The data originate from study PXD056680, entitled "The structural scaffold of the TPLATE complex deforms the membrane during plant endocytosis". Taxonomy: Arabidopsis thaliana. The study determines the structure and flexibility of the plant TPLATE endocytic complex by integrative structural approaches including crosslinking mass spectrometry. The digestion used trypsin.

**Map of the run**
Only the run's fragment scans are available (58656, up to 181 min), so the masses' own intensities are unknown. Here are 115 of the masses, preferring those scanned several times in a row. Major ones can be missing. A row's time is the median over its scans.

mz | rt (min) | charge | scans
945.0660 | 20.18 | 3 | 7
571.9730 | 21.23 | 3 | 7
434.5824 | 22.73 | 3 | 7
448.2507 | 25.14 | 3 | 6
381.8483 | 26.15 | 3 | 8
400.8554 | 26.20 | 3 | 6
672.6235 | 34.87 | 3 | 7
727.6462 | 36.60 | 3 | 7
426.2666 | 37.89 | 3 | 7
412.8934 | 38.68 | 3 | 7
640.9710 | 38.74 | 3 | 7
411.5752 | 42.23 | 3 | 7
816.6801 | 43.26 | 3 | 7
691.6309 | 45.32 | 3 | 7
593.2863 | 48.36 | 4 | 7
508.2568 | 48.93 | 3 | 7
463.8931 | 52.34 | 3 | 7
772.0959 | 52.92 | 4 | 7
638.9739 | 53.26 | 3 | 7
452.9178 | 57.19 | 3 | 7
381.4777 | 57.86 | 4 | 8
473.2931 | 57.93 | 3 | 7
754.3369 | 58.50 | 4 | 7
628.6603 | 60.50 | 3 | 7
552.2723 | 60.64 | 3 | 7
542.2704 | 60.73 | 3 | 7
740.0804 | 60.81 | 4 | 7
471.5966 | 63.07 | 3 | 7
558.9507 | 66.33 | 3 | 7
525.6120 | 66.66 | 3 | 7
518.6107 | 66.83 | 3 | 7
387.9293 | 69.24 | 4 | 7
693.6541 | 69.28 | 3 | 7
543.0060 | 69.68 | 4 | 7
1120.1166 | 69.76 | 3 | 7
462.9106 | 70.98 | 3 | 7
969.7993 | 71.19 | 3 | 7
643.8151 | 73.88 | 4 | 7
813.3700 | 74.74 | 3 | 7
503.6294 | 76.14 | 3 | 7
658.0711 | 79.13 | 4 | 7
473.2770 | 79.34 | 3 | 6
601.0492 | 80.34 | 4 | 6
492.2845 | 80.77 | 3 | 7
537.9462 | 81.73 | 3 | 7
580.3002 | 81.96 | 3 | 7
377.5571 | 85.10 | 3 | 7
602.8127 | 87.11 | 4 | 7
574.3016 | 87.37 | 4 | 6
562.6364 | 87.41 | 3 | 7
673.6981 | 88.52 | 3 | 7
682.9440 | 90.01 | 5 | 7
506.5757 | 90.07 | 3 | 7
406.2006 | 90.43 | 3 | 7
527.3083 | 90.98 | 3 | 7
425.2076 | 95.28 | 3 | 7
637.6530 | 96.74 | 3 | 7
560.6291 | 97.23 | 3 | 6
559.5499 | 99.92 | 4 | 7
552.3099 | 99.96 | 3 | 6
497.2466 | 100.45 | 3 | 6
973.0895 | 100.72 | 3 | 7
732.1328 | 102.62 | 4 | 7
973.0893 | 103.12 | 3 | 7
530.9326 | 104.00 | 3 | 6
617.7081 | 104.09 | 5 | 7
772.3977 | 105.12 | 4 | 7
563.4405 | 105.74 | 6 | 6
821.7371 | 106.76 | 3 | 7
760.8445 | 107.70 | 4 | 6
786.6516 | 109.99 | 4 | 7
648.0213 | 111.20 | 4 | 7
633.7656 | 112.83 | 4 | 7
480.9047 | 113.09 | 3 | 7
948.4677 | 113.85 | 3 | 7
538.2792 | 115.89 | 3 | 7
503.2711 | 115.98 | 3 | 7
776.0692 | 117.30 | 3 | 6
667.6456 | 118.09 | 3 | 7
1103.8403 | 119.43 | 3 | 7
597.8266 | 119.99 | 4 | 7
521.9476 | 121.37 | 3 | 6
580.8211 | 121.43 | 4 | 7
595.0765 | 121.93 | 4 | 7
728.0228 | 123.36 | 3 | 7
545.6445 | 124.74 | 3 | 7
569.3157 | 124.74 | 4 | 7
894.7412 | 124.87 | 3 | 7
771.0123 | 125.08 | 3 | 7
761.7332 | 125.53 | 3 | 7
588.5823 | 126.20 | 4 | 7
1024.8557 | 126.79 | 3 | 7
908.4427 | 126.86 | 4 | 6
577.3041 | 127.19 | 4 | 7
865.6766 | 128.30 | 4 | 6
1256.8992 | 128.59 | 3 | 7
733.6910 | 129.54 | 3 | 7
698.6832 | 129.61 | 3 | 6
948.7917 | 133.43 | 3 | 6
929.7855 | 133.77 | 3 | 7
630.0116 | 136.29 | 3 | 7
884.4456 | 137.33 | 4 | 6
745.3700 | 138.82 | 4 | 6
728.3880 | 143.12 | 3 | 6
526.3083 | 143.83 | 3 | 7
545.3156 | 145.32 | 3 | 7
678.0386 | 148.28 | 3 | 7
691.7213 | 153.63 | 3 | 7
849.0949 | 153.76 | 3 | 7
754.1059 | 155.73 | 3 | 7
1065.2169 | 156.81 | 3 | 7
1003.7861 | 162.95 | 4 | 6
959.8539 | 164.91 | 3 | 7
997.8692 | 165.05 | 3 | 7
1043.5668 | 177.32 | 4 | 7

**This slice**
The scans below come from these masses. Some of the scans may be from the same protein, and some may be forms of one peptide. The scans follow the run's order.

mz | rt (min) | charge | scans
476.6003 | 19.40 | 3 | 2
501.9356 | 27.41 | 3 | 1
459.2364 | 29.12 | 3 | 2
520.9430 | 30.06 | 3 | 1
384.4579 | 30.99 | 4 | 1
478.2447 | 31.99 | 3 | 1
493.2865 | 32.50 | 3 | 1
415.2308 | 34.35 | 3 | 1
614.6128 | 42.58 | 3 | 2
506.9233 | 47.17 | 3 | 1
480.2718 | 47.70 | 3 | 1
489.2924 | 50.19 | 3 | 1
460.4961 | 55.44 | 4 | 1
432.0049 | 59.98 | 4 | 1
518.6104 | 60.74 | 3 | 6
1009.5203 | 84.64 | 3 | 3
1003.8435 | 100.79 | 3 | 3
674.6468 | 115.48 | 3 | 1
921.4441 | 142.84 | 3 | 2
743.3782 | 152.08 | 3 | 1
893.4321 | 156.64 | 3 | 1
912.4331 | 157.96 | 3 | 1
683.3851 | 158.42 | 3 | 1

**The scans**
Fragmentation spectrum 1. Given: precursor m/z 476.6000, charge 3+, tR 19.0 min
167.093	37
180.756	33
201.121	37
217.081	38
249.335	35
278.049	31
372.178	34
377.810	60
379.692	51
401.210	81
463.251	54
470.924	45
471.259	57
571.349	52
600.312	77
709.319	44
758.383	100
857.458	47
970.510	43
Peak identities:
463.251: y5
600.312: y6
758.383: y8
379.692: y8^2
857.458: y9
571.349: b5
470.924: precursor-NH3^3
217.081: int ES
471.259: precursor-NH3^3 M+1
Matches:
#1 KESILVSAHTSAGK - probable
Protein: DExH-box ATP-dependent RNA helicase DExH10 (HEN2, Q9ZVW2)

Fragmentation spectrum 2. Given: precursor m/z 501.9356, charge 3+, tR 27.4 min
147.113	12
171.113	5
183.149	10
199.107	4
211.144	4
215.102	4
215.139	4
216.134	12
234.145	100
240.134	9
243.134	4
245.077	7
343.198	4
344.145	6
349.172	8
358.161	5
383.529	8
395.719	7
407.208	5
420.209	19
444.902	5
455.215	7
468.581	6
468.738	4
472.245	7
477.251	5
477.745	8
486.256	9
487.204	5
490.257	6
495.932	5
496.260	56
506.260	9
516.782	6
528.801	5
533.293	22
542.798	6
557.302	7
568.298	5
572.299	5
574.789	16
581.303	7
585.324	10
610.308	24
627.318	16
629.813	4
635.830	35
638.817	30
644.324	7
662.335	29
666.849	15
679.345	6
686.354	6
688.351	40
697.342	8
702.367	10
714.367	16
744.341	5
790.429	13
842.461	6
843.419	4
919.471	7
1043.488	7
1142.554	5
Peak identities:
147.113: y1
234.145: y2
349.172: y3
420.209: y4
533.293: y5
662.335: y6
790.429: y7
395.719: y7^2
919.471: y8
516.782: y9^2
581.303: y10^2
638.817: y11^2
688.351: y12^2
343.198: b3
472.245: b4
585.324: b5
714.367: b6
842.461: b7
486.256: b8^2
542.798: b9^2
635.830: b11^2
679.345: b12^2
216.134: y2-H2O
644.324: y6-H2O
572.299: y10-H2O^2
629.813: y11-H2O^2
211.144: b2-NH3
455.215: b4-NH3
568.298: b5-NH3
697.342: b6-NH3
477.251: b8-H2O^2
477.745: b8-NH3^2
627.318: b11-NH3^2
495.932: precursor-H2O^3
496.260: precursor-NH3^3
215.102: int VD
215.139: int EL-CO
243.134: int EL
245.077: int DE
344.145: int VDE
358.161: int DEL
487.204: int DELE
Matches:
#1 KVDELEKEIADSK - secure
Protein: Calcium-binding EF hand family protein (At1g21630, A0A178WKM1)

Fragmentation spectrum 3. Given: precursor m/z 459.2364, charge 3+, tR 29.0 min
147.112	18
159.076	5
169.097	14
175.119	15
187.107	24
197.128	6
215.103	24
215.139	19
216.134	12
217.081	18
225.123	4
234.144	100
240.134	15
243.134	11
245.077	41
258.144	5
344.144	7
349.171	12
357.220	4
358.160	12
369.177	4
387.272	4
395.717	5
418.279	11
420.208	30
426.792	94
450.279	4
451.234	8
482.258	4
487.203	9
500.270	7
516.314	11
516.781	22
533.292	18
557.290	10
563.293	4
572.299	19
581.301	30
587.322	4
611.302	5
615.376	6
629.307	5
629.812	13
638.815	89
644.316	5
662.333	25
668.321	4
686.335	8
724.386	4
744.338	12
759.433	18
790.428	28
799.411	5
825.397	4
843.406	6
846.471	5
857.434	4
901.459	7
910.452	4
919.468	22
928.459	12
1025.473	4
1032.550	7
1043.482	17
Against scan 2, the neutral mass is about 128.10 Da lighter. The peaks in common include that scan's y5, y6, y7, y7^2, y8, y9^2, y10^2 and y11^2. Moved by the same mass: scan 2's b3 to 215.103 (b2 here), b4 to 344.144 (b3 here).
Peak identities:
147.112: y1
234.144: y2
349.171: y3
420.208: y4
533.292: y5
662.333: y6
790.428: y7
395.717: y7^2
919.468: y8
1032.550: y9
516.781: y9^2
581.301: y10^2
638.815: y11^2
215.103: b2
344.144: b3
843.406: b7
216.134: y2-H2O
258.144: y5-H2O^2
901.459: y8-H2O
451.234: y8-H2O^2
572.299: y10-H2O^2
629.812: y11-H2O^2
825.397: b7-H2O
187.107: a2
215.139: int EL-CO
217.081: int DE-CO
225.123: int EL-H2O
243.134: int EL
245.077: int DE
358.160: int DEL
487.203: int DELE
500.270: int ELEK
Matches:
#1 VDELEKEIADSK - secure
Protein: Calcium-binding EF hand family protein (At1g21630, A0A178WKM1)

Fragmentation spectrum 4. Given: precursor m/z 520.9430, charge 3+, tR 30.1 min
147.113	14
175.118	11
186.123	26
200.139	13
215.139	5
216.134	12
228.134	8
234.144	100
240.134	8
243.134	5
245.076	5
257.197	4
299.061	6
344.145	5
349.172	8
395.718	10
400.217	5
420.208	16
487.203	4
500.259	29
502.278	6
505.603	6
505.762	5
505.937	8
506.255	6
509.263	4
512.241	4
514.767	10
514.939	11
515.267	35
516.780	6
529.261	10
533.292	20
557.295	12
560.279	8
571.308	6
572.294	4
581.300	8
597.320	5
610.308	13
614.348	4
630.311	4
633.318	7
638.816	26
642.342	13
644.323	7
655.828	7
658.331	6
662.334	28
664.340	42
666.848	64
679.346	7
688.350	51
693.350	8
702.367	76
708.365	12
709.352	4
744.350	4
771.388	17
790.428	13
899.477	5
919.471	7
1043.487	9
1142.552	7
Relative to scan 2, the neutral mass is about 57.02 Da heavier. Recurring here: that scan's y6, y7, y7^2, y8, y9^2, y10^2, y11^2 and y12^2. Moved by the same mass: scan 2's b3 to 400.217, b4 to 529.261, b5 to 642.342, b6 to 771.388, b7 to 899.477.
Peak identities:
147.113: y1
234.144: y2
349.172: y3
420.208: y4
533.292: y5
662.334: y6
790.428: y7
395.718: y7^2
919.471: y8
516.780: y9^2
581.300: y10^2
638.816: y11^2
688.350: y12^2
186.123: b1
400.217: b3
529.261: b4
642.342: b5
771.388: b6
899.477: b7
514.767: b8^2
571.308: b9^2
664.340: b11^2
216.134: y2-H2O
644.323: y6-H2O
572.294: y10-H2O^2
679.346: y12-H2O^2
505.762: b8-H2O^2
506.255: b8-NH3^2
655.828: b11-NH3^2
257.197: a2
614.348: a5
514.939: precursor-H2O^3
515.267: precursor-NH3^3
215.139: int EL-CO
243.134: int EL
245.076: int DE
344.145: int VDE
487.203: int DELE
Matches:
#1 [Carbamidomethyl]-KVDELEKEIADSK - favoured
#2 K[Carbamidomethyl]VDELEKEIADSK - outside chance
Protein: Calcium-binding EF hand family protein (At1g21630, A0A178WKM1)

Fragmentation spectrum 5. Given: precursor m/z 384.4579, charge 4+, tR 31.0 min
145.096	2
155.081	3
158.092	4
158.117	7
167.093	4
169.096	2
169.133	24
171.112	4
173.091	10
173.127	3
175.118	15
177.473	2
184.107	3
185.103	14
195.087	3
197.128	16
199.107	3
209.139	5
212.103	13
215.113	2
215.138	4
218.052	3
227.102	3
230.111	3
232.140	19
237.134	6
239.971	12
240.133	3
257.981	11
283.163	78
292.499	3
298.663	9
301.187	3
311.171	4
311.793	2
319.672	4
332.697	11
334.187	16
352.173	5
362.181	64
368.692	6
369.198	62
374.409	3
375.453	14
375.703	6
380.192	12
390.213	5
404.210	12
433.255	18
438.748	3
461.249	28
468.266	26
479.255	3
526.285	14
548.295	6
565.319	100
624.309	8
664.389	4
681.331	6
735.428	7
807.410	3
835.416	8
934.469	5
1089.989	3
Peak identities:
175.118: y1
232.140: y2
369.198: y3
185.103: y3^2
468.266: y4
565.319: y5
283.163: y5^2
664.389: y6
332.697: y6^2
735.428: y7
380.192: b3
479.255: b4
240.133: b4^2
158.092: y1-NH3
215.113: y2-NH3
352.173: y3-NH3
548.295: y5-NH3
362.181: b3-H2O
461.249: b4-H2O
624.309: b5-H2O
681.331: b6-H2O
215.138: a2
145.096: int TA-CO
155.081: int TA-H2O
167.093: int HG-CO
169.133: int VP-CO
171.112: int AV
173.091: int TA
195.087: int HG
197.128: int VP
209.139: int HV-CO
212.103: int GTA-H2O
230.111: int GTA
237.134: int HV
334.187: int PVH
433.255: int VPVH
Matches:
#1 ELHVYGTAVPVHGR - secure
Protein: Elongator complex protein 3 (HAG3, Q93ZR1)

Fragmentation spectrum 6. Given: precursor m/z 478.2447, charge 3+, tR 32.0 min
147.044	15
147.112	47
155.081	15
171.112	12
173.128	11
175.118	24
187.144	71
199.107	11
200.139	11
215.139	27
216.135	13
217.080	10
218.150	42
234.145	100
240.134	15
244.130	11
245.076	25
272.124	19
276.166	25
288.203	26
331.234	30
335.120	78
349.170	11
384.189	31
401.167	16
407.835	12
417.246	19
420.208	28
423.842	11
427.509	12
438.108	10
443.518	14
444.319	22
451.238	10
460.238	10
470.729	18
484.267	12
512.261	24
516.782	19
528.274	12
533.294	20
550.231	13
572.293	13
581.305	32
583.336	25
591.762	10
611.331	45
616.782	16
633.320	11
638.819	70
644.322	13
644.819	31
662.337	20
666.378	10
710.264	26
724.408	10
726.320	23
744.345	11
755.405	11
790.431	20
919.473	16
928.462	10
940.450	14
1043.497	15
Relative to scan 3, the neutral mass is about 57.02 Da heavier. The peaks in common include that scan's y4, y5, y6, y7, y8, y9^2, y10^2 and y11^2. Shifted by that mass: that scan's b2 to 272.124, b3 to 401.167.
Peak identities:
147.112: y1
234.145: y2
349.170: y3
420.208: y4
533.294: y5
662.337: y6
790.431: y7
919.473: y8
460.238: y8^2
516.782: y9^2
581.305: y10^2
638.819: y11^2
272.124: b2
401.167: b3
216.135: y2-H2O
644.322: y6-H2O
451.238: y8-H2O^2
572.293: y10-H2O^2
244.130: a2
Matches:
#1 [Carbamidomethyl]-VDELEKEIADSK - probable
Protein: Calcium-binding EF hand family protein (At1g21630, A0A178WKM1)

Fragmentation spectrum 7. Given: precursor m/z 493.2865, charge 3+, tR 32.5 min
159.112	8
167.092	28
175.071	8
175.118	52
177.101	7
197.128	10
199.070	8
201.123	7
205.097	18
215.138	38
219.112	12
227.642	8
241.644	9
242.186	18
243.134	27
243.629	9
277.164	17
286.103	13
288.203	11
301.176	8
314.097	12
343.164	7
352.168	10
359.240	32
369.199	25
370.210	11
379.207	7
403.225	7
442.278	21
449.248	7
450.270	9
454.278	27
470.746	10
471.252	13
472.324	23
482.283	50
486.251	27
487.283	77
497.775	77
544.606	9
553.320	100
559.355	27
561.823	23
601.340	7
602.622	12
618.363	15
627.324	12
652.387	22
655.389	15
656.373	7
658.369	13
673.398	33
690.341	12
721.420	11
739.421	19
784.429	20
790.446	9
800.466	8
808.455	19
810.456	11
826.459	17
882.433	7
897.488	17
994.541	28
Peak identities:
175.118: y1
369.199: y2
482.283: y3
241.644: y3^2
553.320: y4
277.164: y4^2
652.387: y5
370.210: y6^2
810.456: y7
897.488: y8
449.248: y8^2
994.541: y9
497.775: y9^2
561.823: y10^2
618.363: y11^2
450.270: y12^3
243.134: b2
826.459: b8
352.168: y2-NH3
721.420: b7-H2O
808.455: b8-H2O
215.138: a2
487.283: precursor-H2O^3
242.186: int LK
379.207: int ALH[Carbamidomethyl]
Matches:
#1 ELLKPSASVALH[Carbamidomethyl]R - probable
Protein: 26S proteasome regulatory subunit 6B homolog (RPT3, Q9SEI4)

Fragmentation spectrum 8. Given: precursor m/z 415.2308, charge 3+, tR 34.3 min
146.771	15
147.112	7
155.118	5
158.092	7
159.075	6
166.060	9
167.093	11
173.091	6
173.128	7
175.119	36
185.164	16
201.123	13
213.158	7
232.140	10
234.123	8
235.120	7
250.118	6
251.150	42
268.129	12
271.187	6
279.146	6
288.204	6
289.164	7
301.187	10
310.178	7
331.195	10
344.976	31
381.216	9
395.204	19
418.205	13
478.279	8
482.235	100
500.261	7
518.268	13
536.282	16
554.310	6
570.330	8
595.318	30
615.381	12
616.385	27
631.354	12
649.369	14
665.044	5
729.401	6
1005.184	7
Peak identities:
175.119: y1
395.204: y3
482.235: y4
595.318: y5
251.150: b2
536.282: b5
649.369: b6
158.092: y1-NH3
518.268: b5-H2O
631.354: b6-H2O
173.128: int SI-CO
201.123: int SI
235.120: int HP
Matches:
#1 IHPTSIISGYR - probable
Protein: T-complex protein 1 subunit alpha (CCT1, P28769)

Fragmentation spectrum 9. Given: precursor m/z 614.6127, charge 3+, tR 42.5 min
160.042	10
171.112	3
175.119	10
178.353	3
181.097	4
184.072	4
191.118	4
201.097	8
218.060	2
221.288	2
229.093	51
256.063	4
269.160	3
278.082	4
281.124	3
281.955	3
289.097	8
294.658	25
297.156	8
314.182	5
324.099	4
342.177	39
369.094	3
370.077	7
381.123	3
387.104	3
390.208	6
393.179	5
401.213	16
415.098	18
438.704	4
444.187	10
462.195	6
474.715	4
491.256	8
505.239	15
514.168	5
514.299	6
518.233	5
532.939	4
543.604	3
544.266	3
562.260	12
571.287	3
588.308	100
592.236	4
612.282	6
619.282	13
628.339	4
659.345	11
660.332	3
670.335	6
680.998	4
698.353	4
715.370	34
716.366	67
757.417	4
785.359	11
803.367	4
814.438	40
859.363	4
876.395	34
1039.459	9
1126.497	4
Peak identities: nothing assigned
Matches: no reliable match

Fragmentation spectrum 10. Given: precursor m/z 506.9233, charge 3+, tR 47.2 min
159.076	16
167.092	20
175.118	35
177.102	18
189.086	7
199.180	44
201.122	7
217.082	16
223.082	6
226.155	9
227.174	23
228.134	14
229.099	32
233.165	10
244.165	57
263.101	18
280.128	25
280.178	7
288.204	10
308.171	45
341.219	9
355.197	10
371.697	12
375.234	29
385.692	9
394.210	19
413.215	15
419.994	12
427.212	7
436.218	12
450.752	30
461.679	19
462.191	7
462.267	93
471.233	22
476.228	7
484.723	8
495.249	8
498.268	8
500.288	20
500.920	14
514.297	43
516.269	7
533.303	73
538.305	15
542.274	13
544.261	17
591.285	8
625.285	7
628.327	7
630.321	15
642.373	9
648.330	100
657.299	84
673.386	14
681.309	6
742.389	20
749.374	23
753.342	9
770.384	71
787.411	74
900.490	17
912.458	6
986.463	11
Peak identities:
175.118: y1
288.204: y2
375.234: y3
462.267: y4
533.303: y5
648.330: y6
749.374: y7
308.171: b2
471.233: b3
542.274: b4
657.299: b5
770.384: b6
385.692: b6^2
436.218: b7^2
986.463: b8
630.321: y6-H2O
427.212: b7-H2O^2
484.723: b8-H2O^2
280.178: a2
742.389: a6
500.920: precursor-H2O^3
159.076: int AS
189.086: int TD-CO
201.122: int SL
217.082: int TD
Matches:
#1 LH[Carbamidomethyl]YADLTDASSLR - uncertain
#2 [Carbamidomethyl]-LHYADLTDASSLR - outside chance
Protein: GDP-mannose 4,6 dehydratase 2 (MUR1, P93031), if the peptide is right

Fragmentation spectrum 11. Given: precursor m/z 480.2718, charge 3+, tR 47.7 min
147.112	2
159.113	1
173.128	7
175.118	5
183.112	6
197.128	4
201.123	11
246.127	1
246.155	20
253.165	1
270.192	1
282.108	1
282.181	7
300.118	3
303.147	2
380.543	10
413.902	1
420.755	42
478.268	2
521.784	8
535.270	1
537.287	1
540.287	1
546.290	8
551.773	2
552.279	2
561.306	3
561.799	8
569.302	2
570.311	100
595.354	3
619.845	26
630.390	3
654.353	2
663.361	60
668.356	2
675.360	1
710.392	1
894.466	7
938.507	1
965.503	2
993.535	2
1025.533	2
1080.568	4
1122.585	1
Peak identities:
175.118: y1
246.155: y2
420.755: y7^2
478.268: y8^2
521.784: y9^2
570.311: y10^2
380.543: y10^3
619.845: y11^2
663.361: y12^2
201.123: b2
710.392: y6-NH3
938.507: y8-NH3
1025.533: y9-NH3
1122.585: y10-NH3
561.306: y10-H2O^2
561.799: y10-NH3^2
654.353: y12-H2O^2
183.112: b2-H2O
282.181: b3-H2O
173.128: a2
197.128: int VP
270.192: int LR
282.108: int PSD-H2O
300.118: int PSD
569.302: int PSDLR
Matches:
#1 ISVPSDLRPVEAR - secure
Protein: DExH-box ATP-dependent RNA helicase DExH10 (HEN2, Q9ZVW2)

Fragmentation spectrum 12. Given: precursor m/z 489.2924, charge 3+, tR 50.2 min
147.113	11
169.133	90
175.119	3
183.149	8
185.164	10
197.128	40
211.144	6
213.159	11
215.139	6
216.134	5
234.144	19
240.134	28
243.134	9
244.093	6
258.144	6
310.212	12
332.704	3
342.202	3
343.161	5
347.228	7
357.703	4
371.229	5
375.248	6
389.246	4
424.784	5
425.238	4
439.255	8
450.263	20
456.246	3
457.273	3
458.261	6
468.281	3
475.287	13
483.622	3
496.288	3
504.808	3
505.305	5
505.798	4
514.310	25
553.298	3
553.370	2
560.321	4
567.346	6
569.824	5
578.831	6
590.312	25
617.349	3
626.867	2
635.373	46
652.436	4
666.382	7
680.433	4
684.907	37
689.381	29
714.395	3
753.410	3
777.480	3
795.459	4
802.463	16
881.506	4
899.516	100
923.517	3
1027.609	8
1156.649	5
Peak identities:
147.113: y1
234.144: y2
347.228: y3
475.287: y4
590.312: y5
689.381: y6
802.463: y7
899.516: y8
450.263: y8^2
1027.609: y9
514.310: y9^2
1156.649: y10
578.831: y10^2
635.373: y11^2
684.907: y12^2
197.128: b2
310.212: b3
439.255: b4
567.346: b5
332.704: b6^2
777.480: b7
389.246: b7^2
560.321: b10^2
216.134: y2-H2O
457.273: y4-H2O
458.261: y4-NH3
881.506: y8-H2O
505.305: y9-H2O^2
505.798: y9-NH3^2
569.824: y10-H2O^2
169.133: a2
183.149: int PL-CO
185.164: int VL-CO
211.144: int PL
213.159: int VL
215.139: int LE-CO
240.134: int EK-H2O
243.134: int LE
244.093: int DQ
258.144: int EK
342.202: int VLE
343.161: int VDQ
371.229: int LEK
425.238: int PLVD
456.246: int LVDQ
468.281: int LEKP
553.298: int PLVDQ
666.382: int PLVDQL
Matches:
#1 PVLEKPLVDQLSK - secure
Protein: Calcium-binding EF hand family protein (At1g21630, A0A178WKM1)

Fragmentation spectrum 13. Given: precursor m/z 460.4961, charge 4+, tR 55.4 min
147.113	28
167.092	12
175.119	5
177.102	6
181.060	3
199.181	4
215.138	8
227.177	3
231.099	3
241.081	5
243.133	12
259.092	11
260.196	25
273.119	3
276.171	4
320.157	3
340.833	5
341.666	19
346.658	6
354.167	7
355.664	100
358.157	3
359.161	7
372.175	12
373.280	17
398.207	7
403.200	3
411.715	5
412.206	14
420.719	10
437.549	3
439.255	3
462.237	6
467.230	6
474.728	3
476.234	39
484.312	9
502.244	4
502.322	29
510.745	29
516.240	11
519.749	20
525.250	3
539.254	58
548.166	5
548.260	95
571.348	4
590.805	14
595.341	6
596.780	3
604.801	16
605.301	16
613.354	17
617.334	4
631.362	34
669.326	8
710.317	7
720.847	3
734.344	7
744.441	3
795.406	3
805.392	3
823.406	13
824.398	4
Peak identities:
147.113: y1
260.196: y2
373.280: y3
502.322: y4
631.362: y5
744.441: y6
516.240: b4
710.317: b5
355.664: b5^2
823.406: b6
412.206: b6^2
476.234: b7^2
519.749: b8^2
548.260: b9^2
604.801: b10^2
669.326: b11^2
484.312: y4-H2O
613.354: y5-H2O
346.658: b5-H2O^2
805.392: b6-H2O
403.200: b6-H2O^2
467.230: b7-H2O^2
510.745: b8-H2O^2
539.254: b9-H2O^2
795.406: a6
199.181: int LI-CO
215.138: int LE-CO
227.177: int LI
231.099: int TE
241.081: int EE-H2O
243.133: int LE
259.092: int EE
273.119: int QSG
354.167: int LEE-H2O
372.175: int LEE
605.301: b10^2 M+1
Matches:
#1 ERTEH[Carbamidomethyl]IQSGLEELIK - favoured
#2 [Carbamidomethyl]-ERTEHIQSGLEELIK - outside chance
Protein: Calcium-binding EF hand family protein (At1g21630, A0A178WKM1), if the peptide is right

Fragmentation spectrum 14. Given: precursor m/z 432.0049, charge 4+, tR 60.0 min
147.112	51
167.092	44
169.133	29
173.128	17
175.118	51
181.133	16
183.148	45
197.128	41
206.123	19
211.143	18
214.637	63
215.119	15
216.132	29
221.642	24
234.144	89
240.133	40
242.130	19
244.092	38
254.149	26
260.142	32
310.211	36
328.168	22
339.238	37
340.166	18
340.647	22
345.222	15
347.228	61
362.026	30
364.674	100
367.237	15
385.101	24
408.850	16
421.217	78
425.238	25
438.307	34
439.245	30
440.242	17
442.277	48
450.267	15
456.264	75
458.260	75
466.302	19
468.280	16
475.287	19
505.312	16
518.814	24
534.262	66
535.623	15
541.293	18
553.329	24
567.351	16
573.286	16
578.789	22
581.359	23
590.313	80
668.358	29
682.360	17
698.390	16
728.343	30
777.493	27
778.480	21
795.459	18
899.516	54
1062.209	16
Against scan 12, the neutral mass is about 259.14 Da heavier. Shared peaks include scan 12's y1, y2, y3, y4, y5, y8 and y8^2. Moved by the same mass, divided by the ion's charge: scan 12's b2 to 456.264 (b4 here), b4 to 698.390 (b6 here), b7^2 to 518.814 (b9^2 here).
Peak identities:
147.112: y1
234.144: y2
347.228: y3
475.287: y4
590.313: y5
899.516: y8
450.267: y8^2
260.142: b2
456.264: b4
698.390: b6
518.814: b9^2
216.132: y2-H2O
458.260: y4-NH3
573.286: y5-NH3
242.130: b2-H2O
340.166: b3-NH3
310.211: int PVL
328.168: int MPV
339.238: int KPL
425.238: int PLVD
438.307: int KPLV
468.280: int LEKP
567.351: int PVLEK
Matches:
#1 KMPVLEKPLVDQLSK - secure
Protein: Calcium-binding EF hand family protein (At1g21630, A0A178WKM1)

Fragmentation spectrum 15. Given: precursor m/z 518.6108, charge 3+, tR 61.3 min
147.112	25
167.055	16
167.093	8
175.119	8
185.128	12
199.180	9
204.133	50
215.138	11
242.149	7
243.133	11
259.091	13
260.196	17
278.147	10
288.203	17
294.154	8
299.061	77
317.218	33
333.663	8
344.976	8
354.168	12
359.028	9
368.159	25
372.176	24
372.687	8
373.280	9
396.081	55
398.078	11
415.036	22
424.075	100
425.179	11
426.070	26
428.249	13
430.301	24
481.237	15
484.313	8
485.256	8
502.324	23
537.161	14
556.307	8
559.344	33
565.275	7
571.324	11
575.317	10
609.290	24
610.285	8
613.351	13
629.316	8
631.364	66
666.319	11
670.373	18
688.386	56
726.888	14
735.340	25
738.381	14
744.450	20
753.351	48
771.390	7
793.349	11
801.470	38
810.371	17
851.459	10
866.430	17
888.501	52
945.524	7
Peak identities:
147.112: y1
260.196: y2
373.280: y3
502.324: y4
631.364: y5
744.450: y6
801.470: y7
888.501: y8
726.888: y12^2
425.179: b3
666.319: b5
333.663: b5^2
753.351: b6
810.371: b7
484.313: y4-H2O
613.351: y5-H2O
735.340: b6-H2O
793.349: b7-NH3
354.168: int LEE-H2O
372.176: int LEE
485.256: int LEEL
565.275: int EH[Carbamidomethyl]IQ
Matches:
#1 TEH[Carbamidomethyl]IQSGLEELIK - uncertain
#2 TE[Carbamidomethyl]HIQSGLEELIK - outside chance
#3 [Carbamidomethyl]-TEHIQSGLEELIK - outside chance
Protein: Calcium-binding EF hand family protein (At1g21630, A0A178WKM1), if the peptide is right

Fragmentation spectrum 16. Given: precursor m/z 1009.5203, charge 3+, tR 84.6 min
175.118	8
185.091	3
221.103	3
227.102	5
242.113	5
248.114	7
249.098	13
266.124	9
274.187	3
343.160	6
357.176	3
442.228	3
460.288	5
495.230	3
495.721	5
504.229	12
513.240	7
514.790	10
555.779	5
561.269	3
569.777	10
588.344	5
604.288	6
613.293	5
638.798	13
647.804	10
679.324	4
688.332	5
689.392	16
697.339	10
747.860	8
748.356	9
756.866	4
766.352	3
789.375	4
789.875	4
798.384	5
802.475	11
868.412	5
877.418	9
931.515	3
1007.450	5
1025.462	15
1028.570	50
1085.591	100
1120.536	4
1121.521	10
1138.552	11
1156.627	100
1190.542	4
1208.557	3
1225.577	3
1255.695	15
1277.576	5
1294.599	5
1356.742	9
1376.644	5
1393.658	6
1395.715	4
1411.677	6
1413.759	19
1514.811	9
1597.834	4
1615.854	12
Peak identities:
175.118: y1
274.187: y2
460.288: y4
588.344: y5
689.392: y6
802.475: y7
931.515: y8
1028.570: y9
514.790: y9^2
1085.591: y10
1156.627: y11
1255.695: y12
1356.742: y13
1413.759: y14
1514.811: y15
1615.854: y16
266.124: b2
766.352: b8
1025.462: b11
513.240: b11^2
1138.552: b12
569.777: b12^2
1225.577: b13
613.293: b13^2
1411.677: b15
756.866: b16^2
248.114: b2-H2O
249.098: b2-NH3
1007.450: b11-H2O
1120.536: b12-H2O
1121.521: b12-NH3
561.269: b12-NH3^2
1208.557: b13-NH3
604.288: b13-H2O^2
1294.599: b14-H2O
647.804: b14-H2O^2
1393.658: b15-H2O
697.339: b15-H2O^2
747.860: b16-H2O^2
748.356: b16-NH3^2
798.384: b17-H2O^2
877.418: b19-H2O^2
227.102: int PE
343.160: int PTGS
Matches:
#1 QHPTGSASTTGISSVTTGTVAGPEITQSVVR - secure
Protein: Calcium-binding EF hand family protein (At1g21630, A0A178WKM1)

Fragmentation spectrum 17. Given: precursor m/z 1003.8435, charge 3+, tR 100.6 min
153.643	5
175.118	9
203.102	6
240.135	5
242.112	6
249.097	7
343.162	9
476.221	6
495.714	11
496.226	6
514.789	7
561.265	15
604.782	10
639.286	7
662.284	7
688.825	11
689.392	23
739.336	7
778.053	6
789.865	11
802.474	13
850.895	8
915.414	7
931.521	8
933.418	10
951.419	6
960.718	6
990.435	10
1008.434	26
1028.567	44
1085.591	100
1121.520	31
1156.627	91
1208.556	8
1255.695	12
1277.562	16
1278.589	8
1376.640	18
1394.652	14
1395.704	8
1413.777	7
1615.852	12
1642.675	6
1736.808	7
Against scan 16, the neutral mass is about 17.03 Da lighter. Recurring here: that scan's y8, y9, y9^2, y10, y11, y12, y14 and y16. Shifted by that mass, divided by the ion's charge: that scan's b2 to 249.097, b11 to 1008.434, b12 to 1121.520, b12^2 to 561.265, b13 to 1208.556.
Peak identities:
175.118: y1
689.392: y6
802.474: y7
931.521: y8
1028.567: y9
514.789: y9^2
1085.591: y10
1156.627: y11
1255.695: y12
1413.777: y14
1615.852: y16
249.097: b2
662.284: b7
951.419: b10
1008.434: b11
1121.520: b12
561.265: b12^2
1208.556: b13
604.782: b13^2
1394.652: b15
990.435: b11-H2O
495.714: b11-H2O^2
1277.562: b14-H2O
639.286: b14-H2O^2
1376.640: b15-H2O
688.825: b15-H2O^2
789.865: b17-H2O^2
1736.808: b19-H2O
203.102: int TT
343.162: int PTGS
Matches:
#1 [Gln->pyro-Glu]-QHPTGSASTTGISSVTTGTVAGPEITQSVVR - secure
Protein: Calcium-binding EF hand family protein (At1g21630, A0A178WKM1)

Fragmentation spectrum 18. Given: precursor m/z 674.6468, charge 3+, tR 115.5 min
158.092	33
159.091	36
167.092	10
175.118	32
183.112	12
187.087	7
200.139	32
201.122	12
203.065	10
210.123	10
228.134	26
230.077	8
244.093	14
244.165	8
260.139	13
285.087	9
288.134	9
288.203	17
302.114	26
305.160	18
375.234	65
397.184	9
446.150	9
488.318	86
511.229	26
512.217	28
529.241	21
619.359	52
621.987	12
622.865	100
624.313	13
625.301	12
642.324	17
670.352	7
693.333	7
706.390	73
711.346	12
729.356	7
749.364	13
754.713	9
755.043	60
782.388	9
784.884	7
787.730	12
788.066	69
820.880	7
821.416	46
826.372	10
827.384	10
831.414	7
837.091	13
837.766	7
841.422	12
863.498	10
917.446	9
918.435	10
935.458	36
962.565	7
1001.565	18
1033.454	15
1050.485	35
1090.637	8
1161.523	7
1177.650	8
Peak identities:
175.118: y1
288.203: y2
375.234: y3
488.318: y4
619.359: y5
706.390: y6
821.416: y7
935.458: y8
1050.485: y9
228.134: b2
529.241: b4
642.324: b5
729.356: b6
158.092: y1-NH3
917.446: y8-H2O
918.435: y8-NH3
1033.454: y9-NH3
1161.523: y10-NH3
210.123: b2-H2O
397.184: b3-NH3
511.229: b4-H2O
512.217: b4-NH3
624.313: b5-H2O
625.301: b5-NH3
711.346: b6-H2O
826.372: b7-H2O
200.139: a2
183.112: int LS-H2O
201.122: int LS
203.065: int SD
230.077: int DN
244.093: int DQ
302.114: int WD
446.150: int SDQD
159.091: Imm-W
Matches:
#1 QVWDLSDQDNDSMLSLR - secure
Protein: Calcium-binding EF hand family protein (At1g21630, A0A178WKM1)

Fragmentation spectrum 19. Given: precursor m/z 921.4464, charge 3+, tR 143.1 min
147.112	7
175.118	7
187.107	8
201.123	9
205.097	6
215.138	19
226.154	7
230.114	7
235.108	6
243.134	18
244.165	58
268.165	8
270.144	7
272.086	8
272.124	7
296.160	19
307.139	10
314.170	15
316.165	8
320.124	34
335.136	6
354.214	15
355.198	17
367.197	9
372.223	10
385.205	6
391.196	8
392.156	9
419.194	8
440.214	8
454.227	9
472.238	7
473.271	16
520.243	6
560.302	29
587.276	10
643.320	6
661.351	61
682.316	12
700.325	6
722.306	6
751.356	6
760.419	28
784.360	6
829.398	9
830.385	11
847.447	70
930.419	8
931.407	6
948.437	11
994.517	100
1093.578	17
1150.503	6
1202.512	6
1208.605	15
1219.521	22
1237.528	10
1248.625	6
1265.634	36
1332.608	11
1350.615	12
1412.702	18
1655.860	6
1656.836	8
Peak identities:
147.112: y1
244.165: y2
372.223: y3
473.271: y4
560.302: y5
661.351: y6
760.419: y7
847.447: y8
994.517: y9
1093.578: y10
1208.605: y11
1265.634: y12
1412.702: y13
243.134: b2
314.170: b3
385.205: b4
472.238: b5
700.325: b8
948.437: b10
1150.503: b12
1237.528: b13
1350.615: b14
226.154: y2-H2O
354.214: y3-H2O
355.198: y3-NH3
296.160: b3-H2O
367.197: b4-H2O
454.227: b5-H2O
682.316: b8-H2O
931.407: b10-NH3
1219.521: b13-H2O
1332.608: b14-H2O
215.138: a2
187.107: int SV
201.123: int SL
205.097: int GF
230.114: int TQ
235.108: int FS
272.124: int GDV
320.124: int FGD
419.194: int FGDV
Matches:
#1 ELAASGNGFTSDSLFGDVFSVTSTQPK - secure
Protein: Calcium-binding EF hand family protein (At1g21630, A0A178WKM1)

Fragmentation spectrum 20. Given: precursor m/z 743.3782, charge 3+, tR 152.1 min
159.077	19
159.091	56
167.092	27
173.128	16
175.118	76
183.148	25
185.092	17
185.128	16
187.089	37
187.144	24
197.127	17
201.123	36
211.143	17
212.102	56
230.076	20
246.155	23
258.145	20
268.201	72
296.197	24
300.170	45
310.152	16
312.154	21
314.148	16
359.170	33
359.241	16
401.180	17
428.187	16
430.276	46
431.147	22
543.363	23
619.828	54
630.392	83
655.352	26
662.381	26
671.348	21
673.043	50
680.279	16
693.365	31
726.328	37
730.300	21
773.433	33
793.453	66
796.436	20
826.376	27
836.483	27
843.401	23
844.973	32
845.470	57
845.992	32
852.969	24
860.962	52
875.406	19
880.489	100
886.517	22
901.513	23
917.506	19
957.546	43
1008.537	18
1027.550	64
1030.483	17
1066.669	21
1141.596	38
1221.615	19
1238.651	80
Peak identities:
175.118: y1
246.155: y2
359.241: y3
430.276: y4
543.363: y5
630.392: y6
793.453: y7
880.489: y8
1027.550: y9
1141.596: y10
1238.651: y11
619.828: y11^2
693.365: y12^2
230.076: b2
431.147: b4
843.401: b7
1221.615: y11-NH3
826.376: b7-NH3
173.128: int SL-CO
185.128: int LA
201.123: int SL
212.102: int PN
300.170: int LW
359.170: int FPN
159.091: Imm-W
Matches:
#1 NDNSLWLFPNFSYSLAIAR - secure
Protein: Transcription factor 25 (At2g46900, A0A178VSX5)

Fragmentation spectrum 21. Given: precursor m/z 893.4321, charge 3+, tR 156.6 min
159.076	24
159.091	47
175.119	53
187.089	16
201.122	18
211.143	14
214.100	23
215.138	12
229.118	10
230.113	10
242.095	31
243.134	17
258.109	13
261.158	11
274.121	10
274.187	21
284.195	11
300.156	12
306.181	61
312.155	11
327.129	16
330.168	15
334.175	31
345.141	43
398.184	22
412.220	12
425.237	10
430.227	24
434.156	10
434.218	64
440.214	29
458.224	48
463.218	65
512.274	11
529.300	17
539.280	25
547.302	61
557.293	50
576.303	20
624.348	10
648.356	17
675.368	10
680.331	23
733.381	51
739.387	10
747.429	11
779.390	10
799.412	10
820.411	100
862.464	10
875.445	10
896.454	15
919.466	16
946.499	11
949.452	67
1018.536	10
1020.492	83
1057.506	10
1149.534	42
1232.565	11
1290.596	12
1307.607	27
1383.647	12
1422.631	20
Peak identities:
175.119: y1
274.187: y2
434.218: y3
547.302: y4
733.381: y5
820.411: y6
949.452: y7
1020.492: y8
1149.534: y9
1307.607: y11
1422.631: y12
159.076: b2
230.113: b3
345.141: b4
458.224: b5
557.293: b6
799.412: b8
1232.565: y10-H2O
327.129: b4-H2O
440.214: b5-H2O
539.280: b6-H2O
430.227: a5
529.300: a6
201.122: int SL
215.138: int IE-CO
229.118: int DL
243.134: int IE
258.109: int EQ
274.121: int LC[Carbamidomethyl]
300.156: int ADL
312.155: int IES-H2O
330.168: int IES
159.091: Imm-W
Matches:
#1 SAADLVIESLEQDGTEAESWLC[Carbamidomethyl]VR - probable
Protein: Transcription factor 25 (At2g46900, A0A178VSX5)

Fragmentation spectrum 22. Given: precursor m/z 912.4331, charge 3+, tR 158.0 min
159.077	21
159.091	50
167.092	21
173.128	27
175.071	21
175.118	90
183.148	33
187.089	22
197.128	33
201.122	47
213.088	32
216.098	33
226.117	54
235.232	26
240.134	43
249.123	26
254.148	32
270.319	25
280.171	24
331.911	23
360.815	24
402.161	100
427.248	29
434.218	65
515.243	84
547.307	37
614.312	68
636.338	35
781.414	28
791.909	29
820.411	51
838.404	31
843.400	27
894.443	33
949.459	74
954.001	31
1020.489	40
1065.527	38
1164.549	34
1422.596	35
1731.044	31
Peak identities:
175.118: y1
434.218: y3
547.307: y4
820.411: y6
949.459: y7
1020.489: y8
216.098: b2
402.161: b4
515.243: b5
614.312: b6
159.077: int GT
173.128: int SL-CO
201.122: int SL
159.091: Imm-W
Matches:
#1 [Carbamidomethyl]-SAADLVIESLEQDGTEAESWLC[Carbamidomethyl]VR - outside chance
Protein: Transcription factor 25 (At2g46900, A0A178VSX5), if the peptide is right

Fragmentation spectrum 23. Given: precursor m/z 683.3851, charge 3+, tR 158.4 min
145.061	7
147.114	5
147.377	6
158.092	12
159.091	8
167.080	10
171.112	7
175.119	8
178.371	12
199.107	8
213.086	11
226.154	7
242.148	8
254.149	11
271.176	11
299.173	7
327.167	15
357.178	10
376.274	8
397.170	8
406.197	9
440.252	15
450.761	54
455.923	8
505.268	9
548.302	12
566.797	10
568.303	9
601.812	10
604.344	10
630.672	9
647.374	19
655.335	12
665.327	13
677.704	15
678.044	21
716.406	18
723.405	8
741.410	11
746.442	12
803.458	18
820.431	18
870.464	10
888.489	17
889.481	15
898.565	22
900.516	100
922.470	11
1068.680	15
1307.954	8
Peak identities:
147.114: y1
548.302: y5
647.374: y6
746.442: y7
803.458: y8
900.516: y9
450.761: y9^2
171.112: b2
741.410: b8
888.489: b9
254.149: b3-H2O
723.405: b8-H2O
870.464: b9-H2O
677.704: precursor-NH3^3
440.252: int PGVVS
678.044: precursor-NH3^3 M+1
Matches:
#1 IGTADVLAFFLPGVVSQVSK - probable
Protein: hypothetical protein (AT9943_LOCUS5896, A0A7G2EA08)

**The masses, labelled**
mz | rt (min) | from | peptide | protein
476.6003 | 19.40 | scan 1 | KESILVSAHTSAGK | HEN2
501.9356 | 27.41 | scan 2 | KVDELEKEIADSK | Calcium-binding EF hand family protein (A0A178WKM1)
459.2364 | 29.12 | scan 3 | VDELEKEIADSK | Calcium-binding EF hand family protein (A0A178WKM1)
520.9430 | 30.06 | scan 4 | [Carbamidomethyl]-KVDELEKEIADSK (site uncertain) | Calcium-binding EF hand family protein (A0A178WKM1)
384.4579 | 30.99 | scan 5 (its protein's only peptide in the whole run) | ELHVYGTAVPVHGR | HAG3 (rests on one peptide)
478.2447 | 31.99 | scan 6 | [Carbamidomethyl]-VDELEKEIADSK | Calcium-binding EF hand family protein (A0A178WKM1)
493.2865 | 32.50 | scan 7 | ELLKPSASVALH[Carbamidomethyl]R | RPT3
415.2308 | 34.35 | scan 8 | IHPTSIISGYR | CCT1
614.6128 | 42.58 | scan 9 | unlabelled | -
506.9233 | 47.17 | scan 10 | LH[Carbamidomethyl]YADLTDASSLR (uncertain) | MUR1, if the peptide is right
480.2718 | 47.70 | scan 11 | ISVPSDLRPVEAR | HEN2
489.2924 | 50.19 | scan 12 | PVLEKPLVDQLSK | Calcium-binding EF hand family protein (A0A178WKM1)
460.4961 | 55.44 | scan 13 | ERTEH[Carbamidomethyl]IQSGLEELIK (uncertain) | Calcium-binding EF hand family protein (A0A178WKM1), if the peptide is right
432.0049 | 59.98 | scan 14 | KMPVLEKPLVDQLSK | Calcium-binding EF hand family protein (A0A178WKM1)
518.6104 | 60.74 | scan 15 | TEH[Carbamidomethyl]IQSGLEELIK (only a guess) | Calcium-binding EF hand family protein (A0A178WKM1), if the peptide is right
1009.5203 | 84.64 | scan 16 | QHPTGSASTTGISSVTTGTVAGPEITQSVVR | Calcium-binding EF hand family protein (A0A178WKM1)
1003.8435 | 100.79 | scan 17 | [Gln->pyro-Glu]-QHPTGSASTTGISSVTTGTVAGPEITQSVVR | Calcium-binding EF hand family protein (A0A178WKM1)
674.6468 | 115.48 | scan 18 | QVWDLSDQDNDSMLSLR | Calcium-binding EF hand family protein (A0A178WKM1)
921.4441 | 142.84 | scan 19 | ELAASGNGFTSDSLFGDVFSVTSTQPK | Calcium-binding EF hand family protein (A0A178WKM1)
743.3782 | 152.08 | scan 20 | NDNSLWLFPNFSYSLAIAR | Transcription factor 25 (A0A178VSX5)
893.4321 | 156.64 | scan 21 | SAADLVIESLEQDGTEAESWLC[Carbamidomethyl]VR | Transcription factor 25 (A0A178VSX5)
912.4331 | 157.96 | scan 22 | [Carbamidomethyl]-SAADLVIESLEQDGTEAESWLC[Carbamidomethyl]VR (only a guess) | Transcription factor 25 (A0A178VSX5), if the peptide is right
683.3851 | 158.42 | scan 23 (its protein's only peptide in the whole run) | IGTADVLAFFLPGVVSQVSK | hypothetical protein (A0A7G2EA08) (rests on one peptide)

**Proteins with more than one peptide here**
- Scans 1 and 11: 2 peptides of DExH-box ATP-dependent RNA helicase DExH10 (HEN2, Q9ZVW2). These scans cover residues 96-109 and 697-709 of its 995 residues.
- Scans 2, 3, 4, 6, 12, 14, 16, 17, 18 and 19: 7 peptides of Calcium-binding EF hand family protein (At1g21630, A0A178WKM1). These scans cover residues 284-341, 464-480, 574-588 and 607-619 of its 1218 residues. Scans 13 and 15 may belong here too.
- Scans 20 and 21: 2 peptides of Transcription factor 25 (At2g46900, A0A178VSX5). These scans cover residues 385-403 and 501-524 of its 627 residues. Scan 22 may belong here too.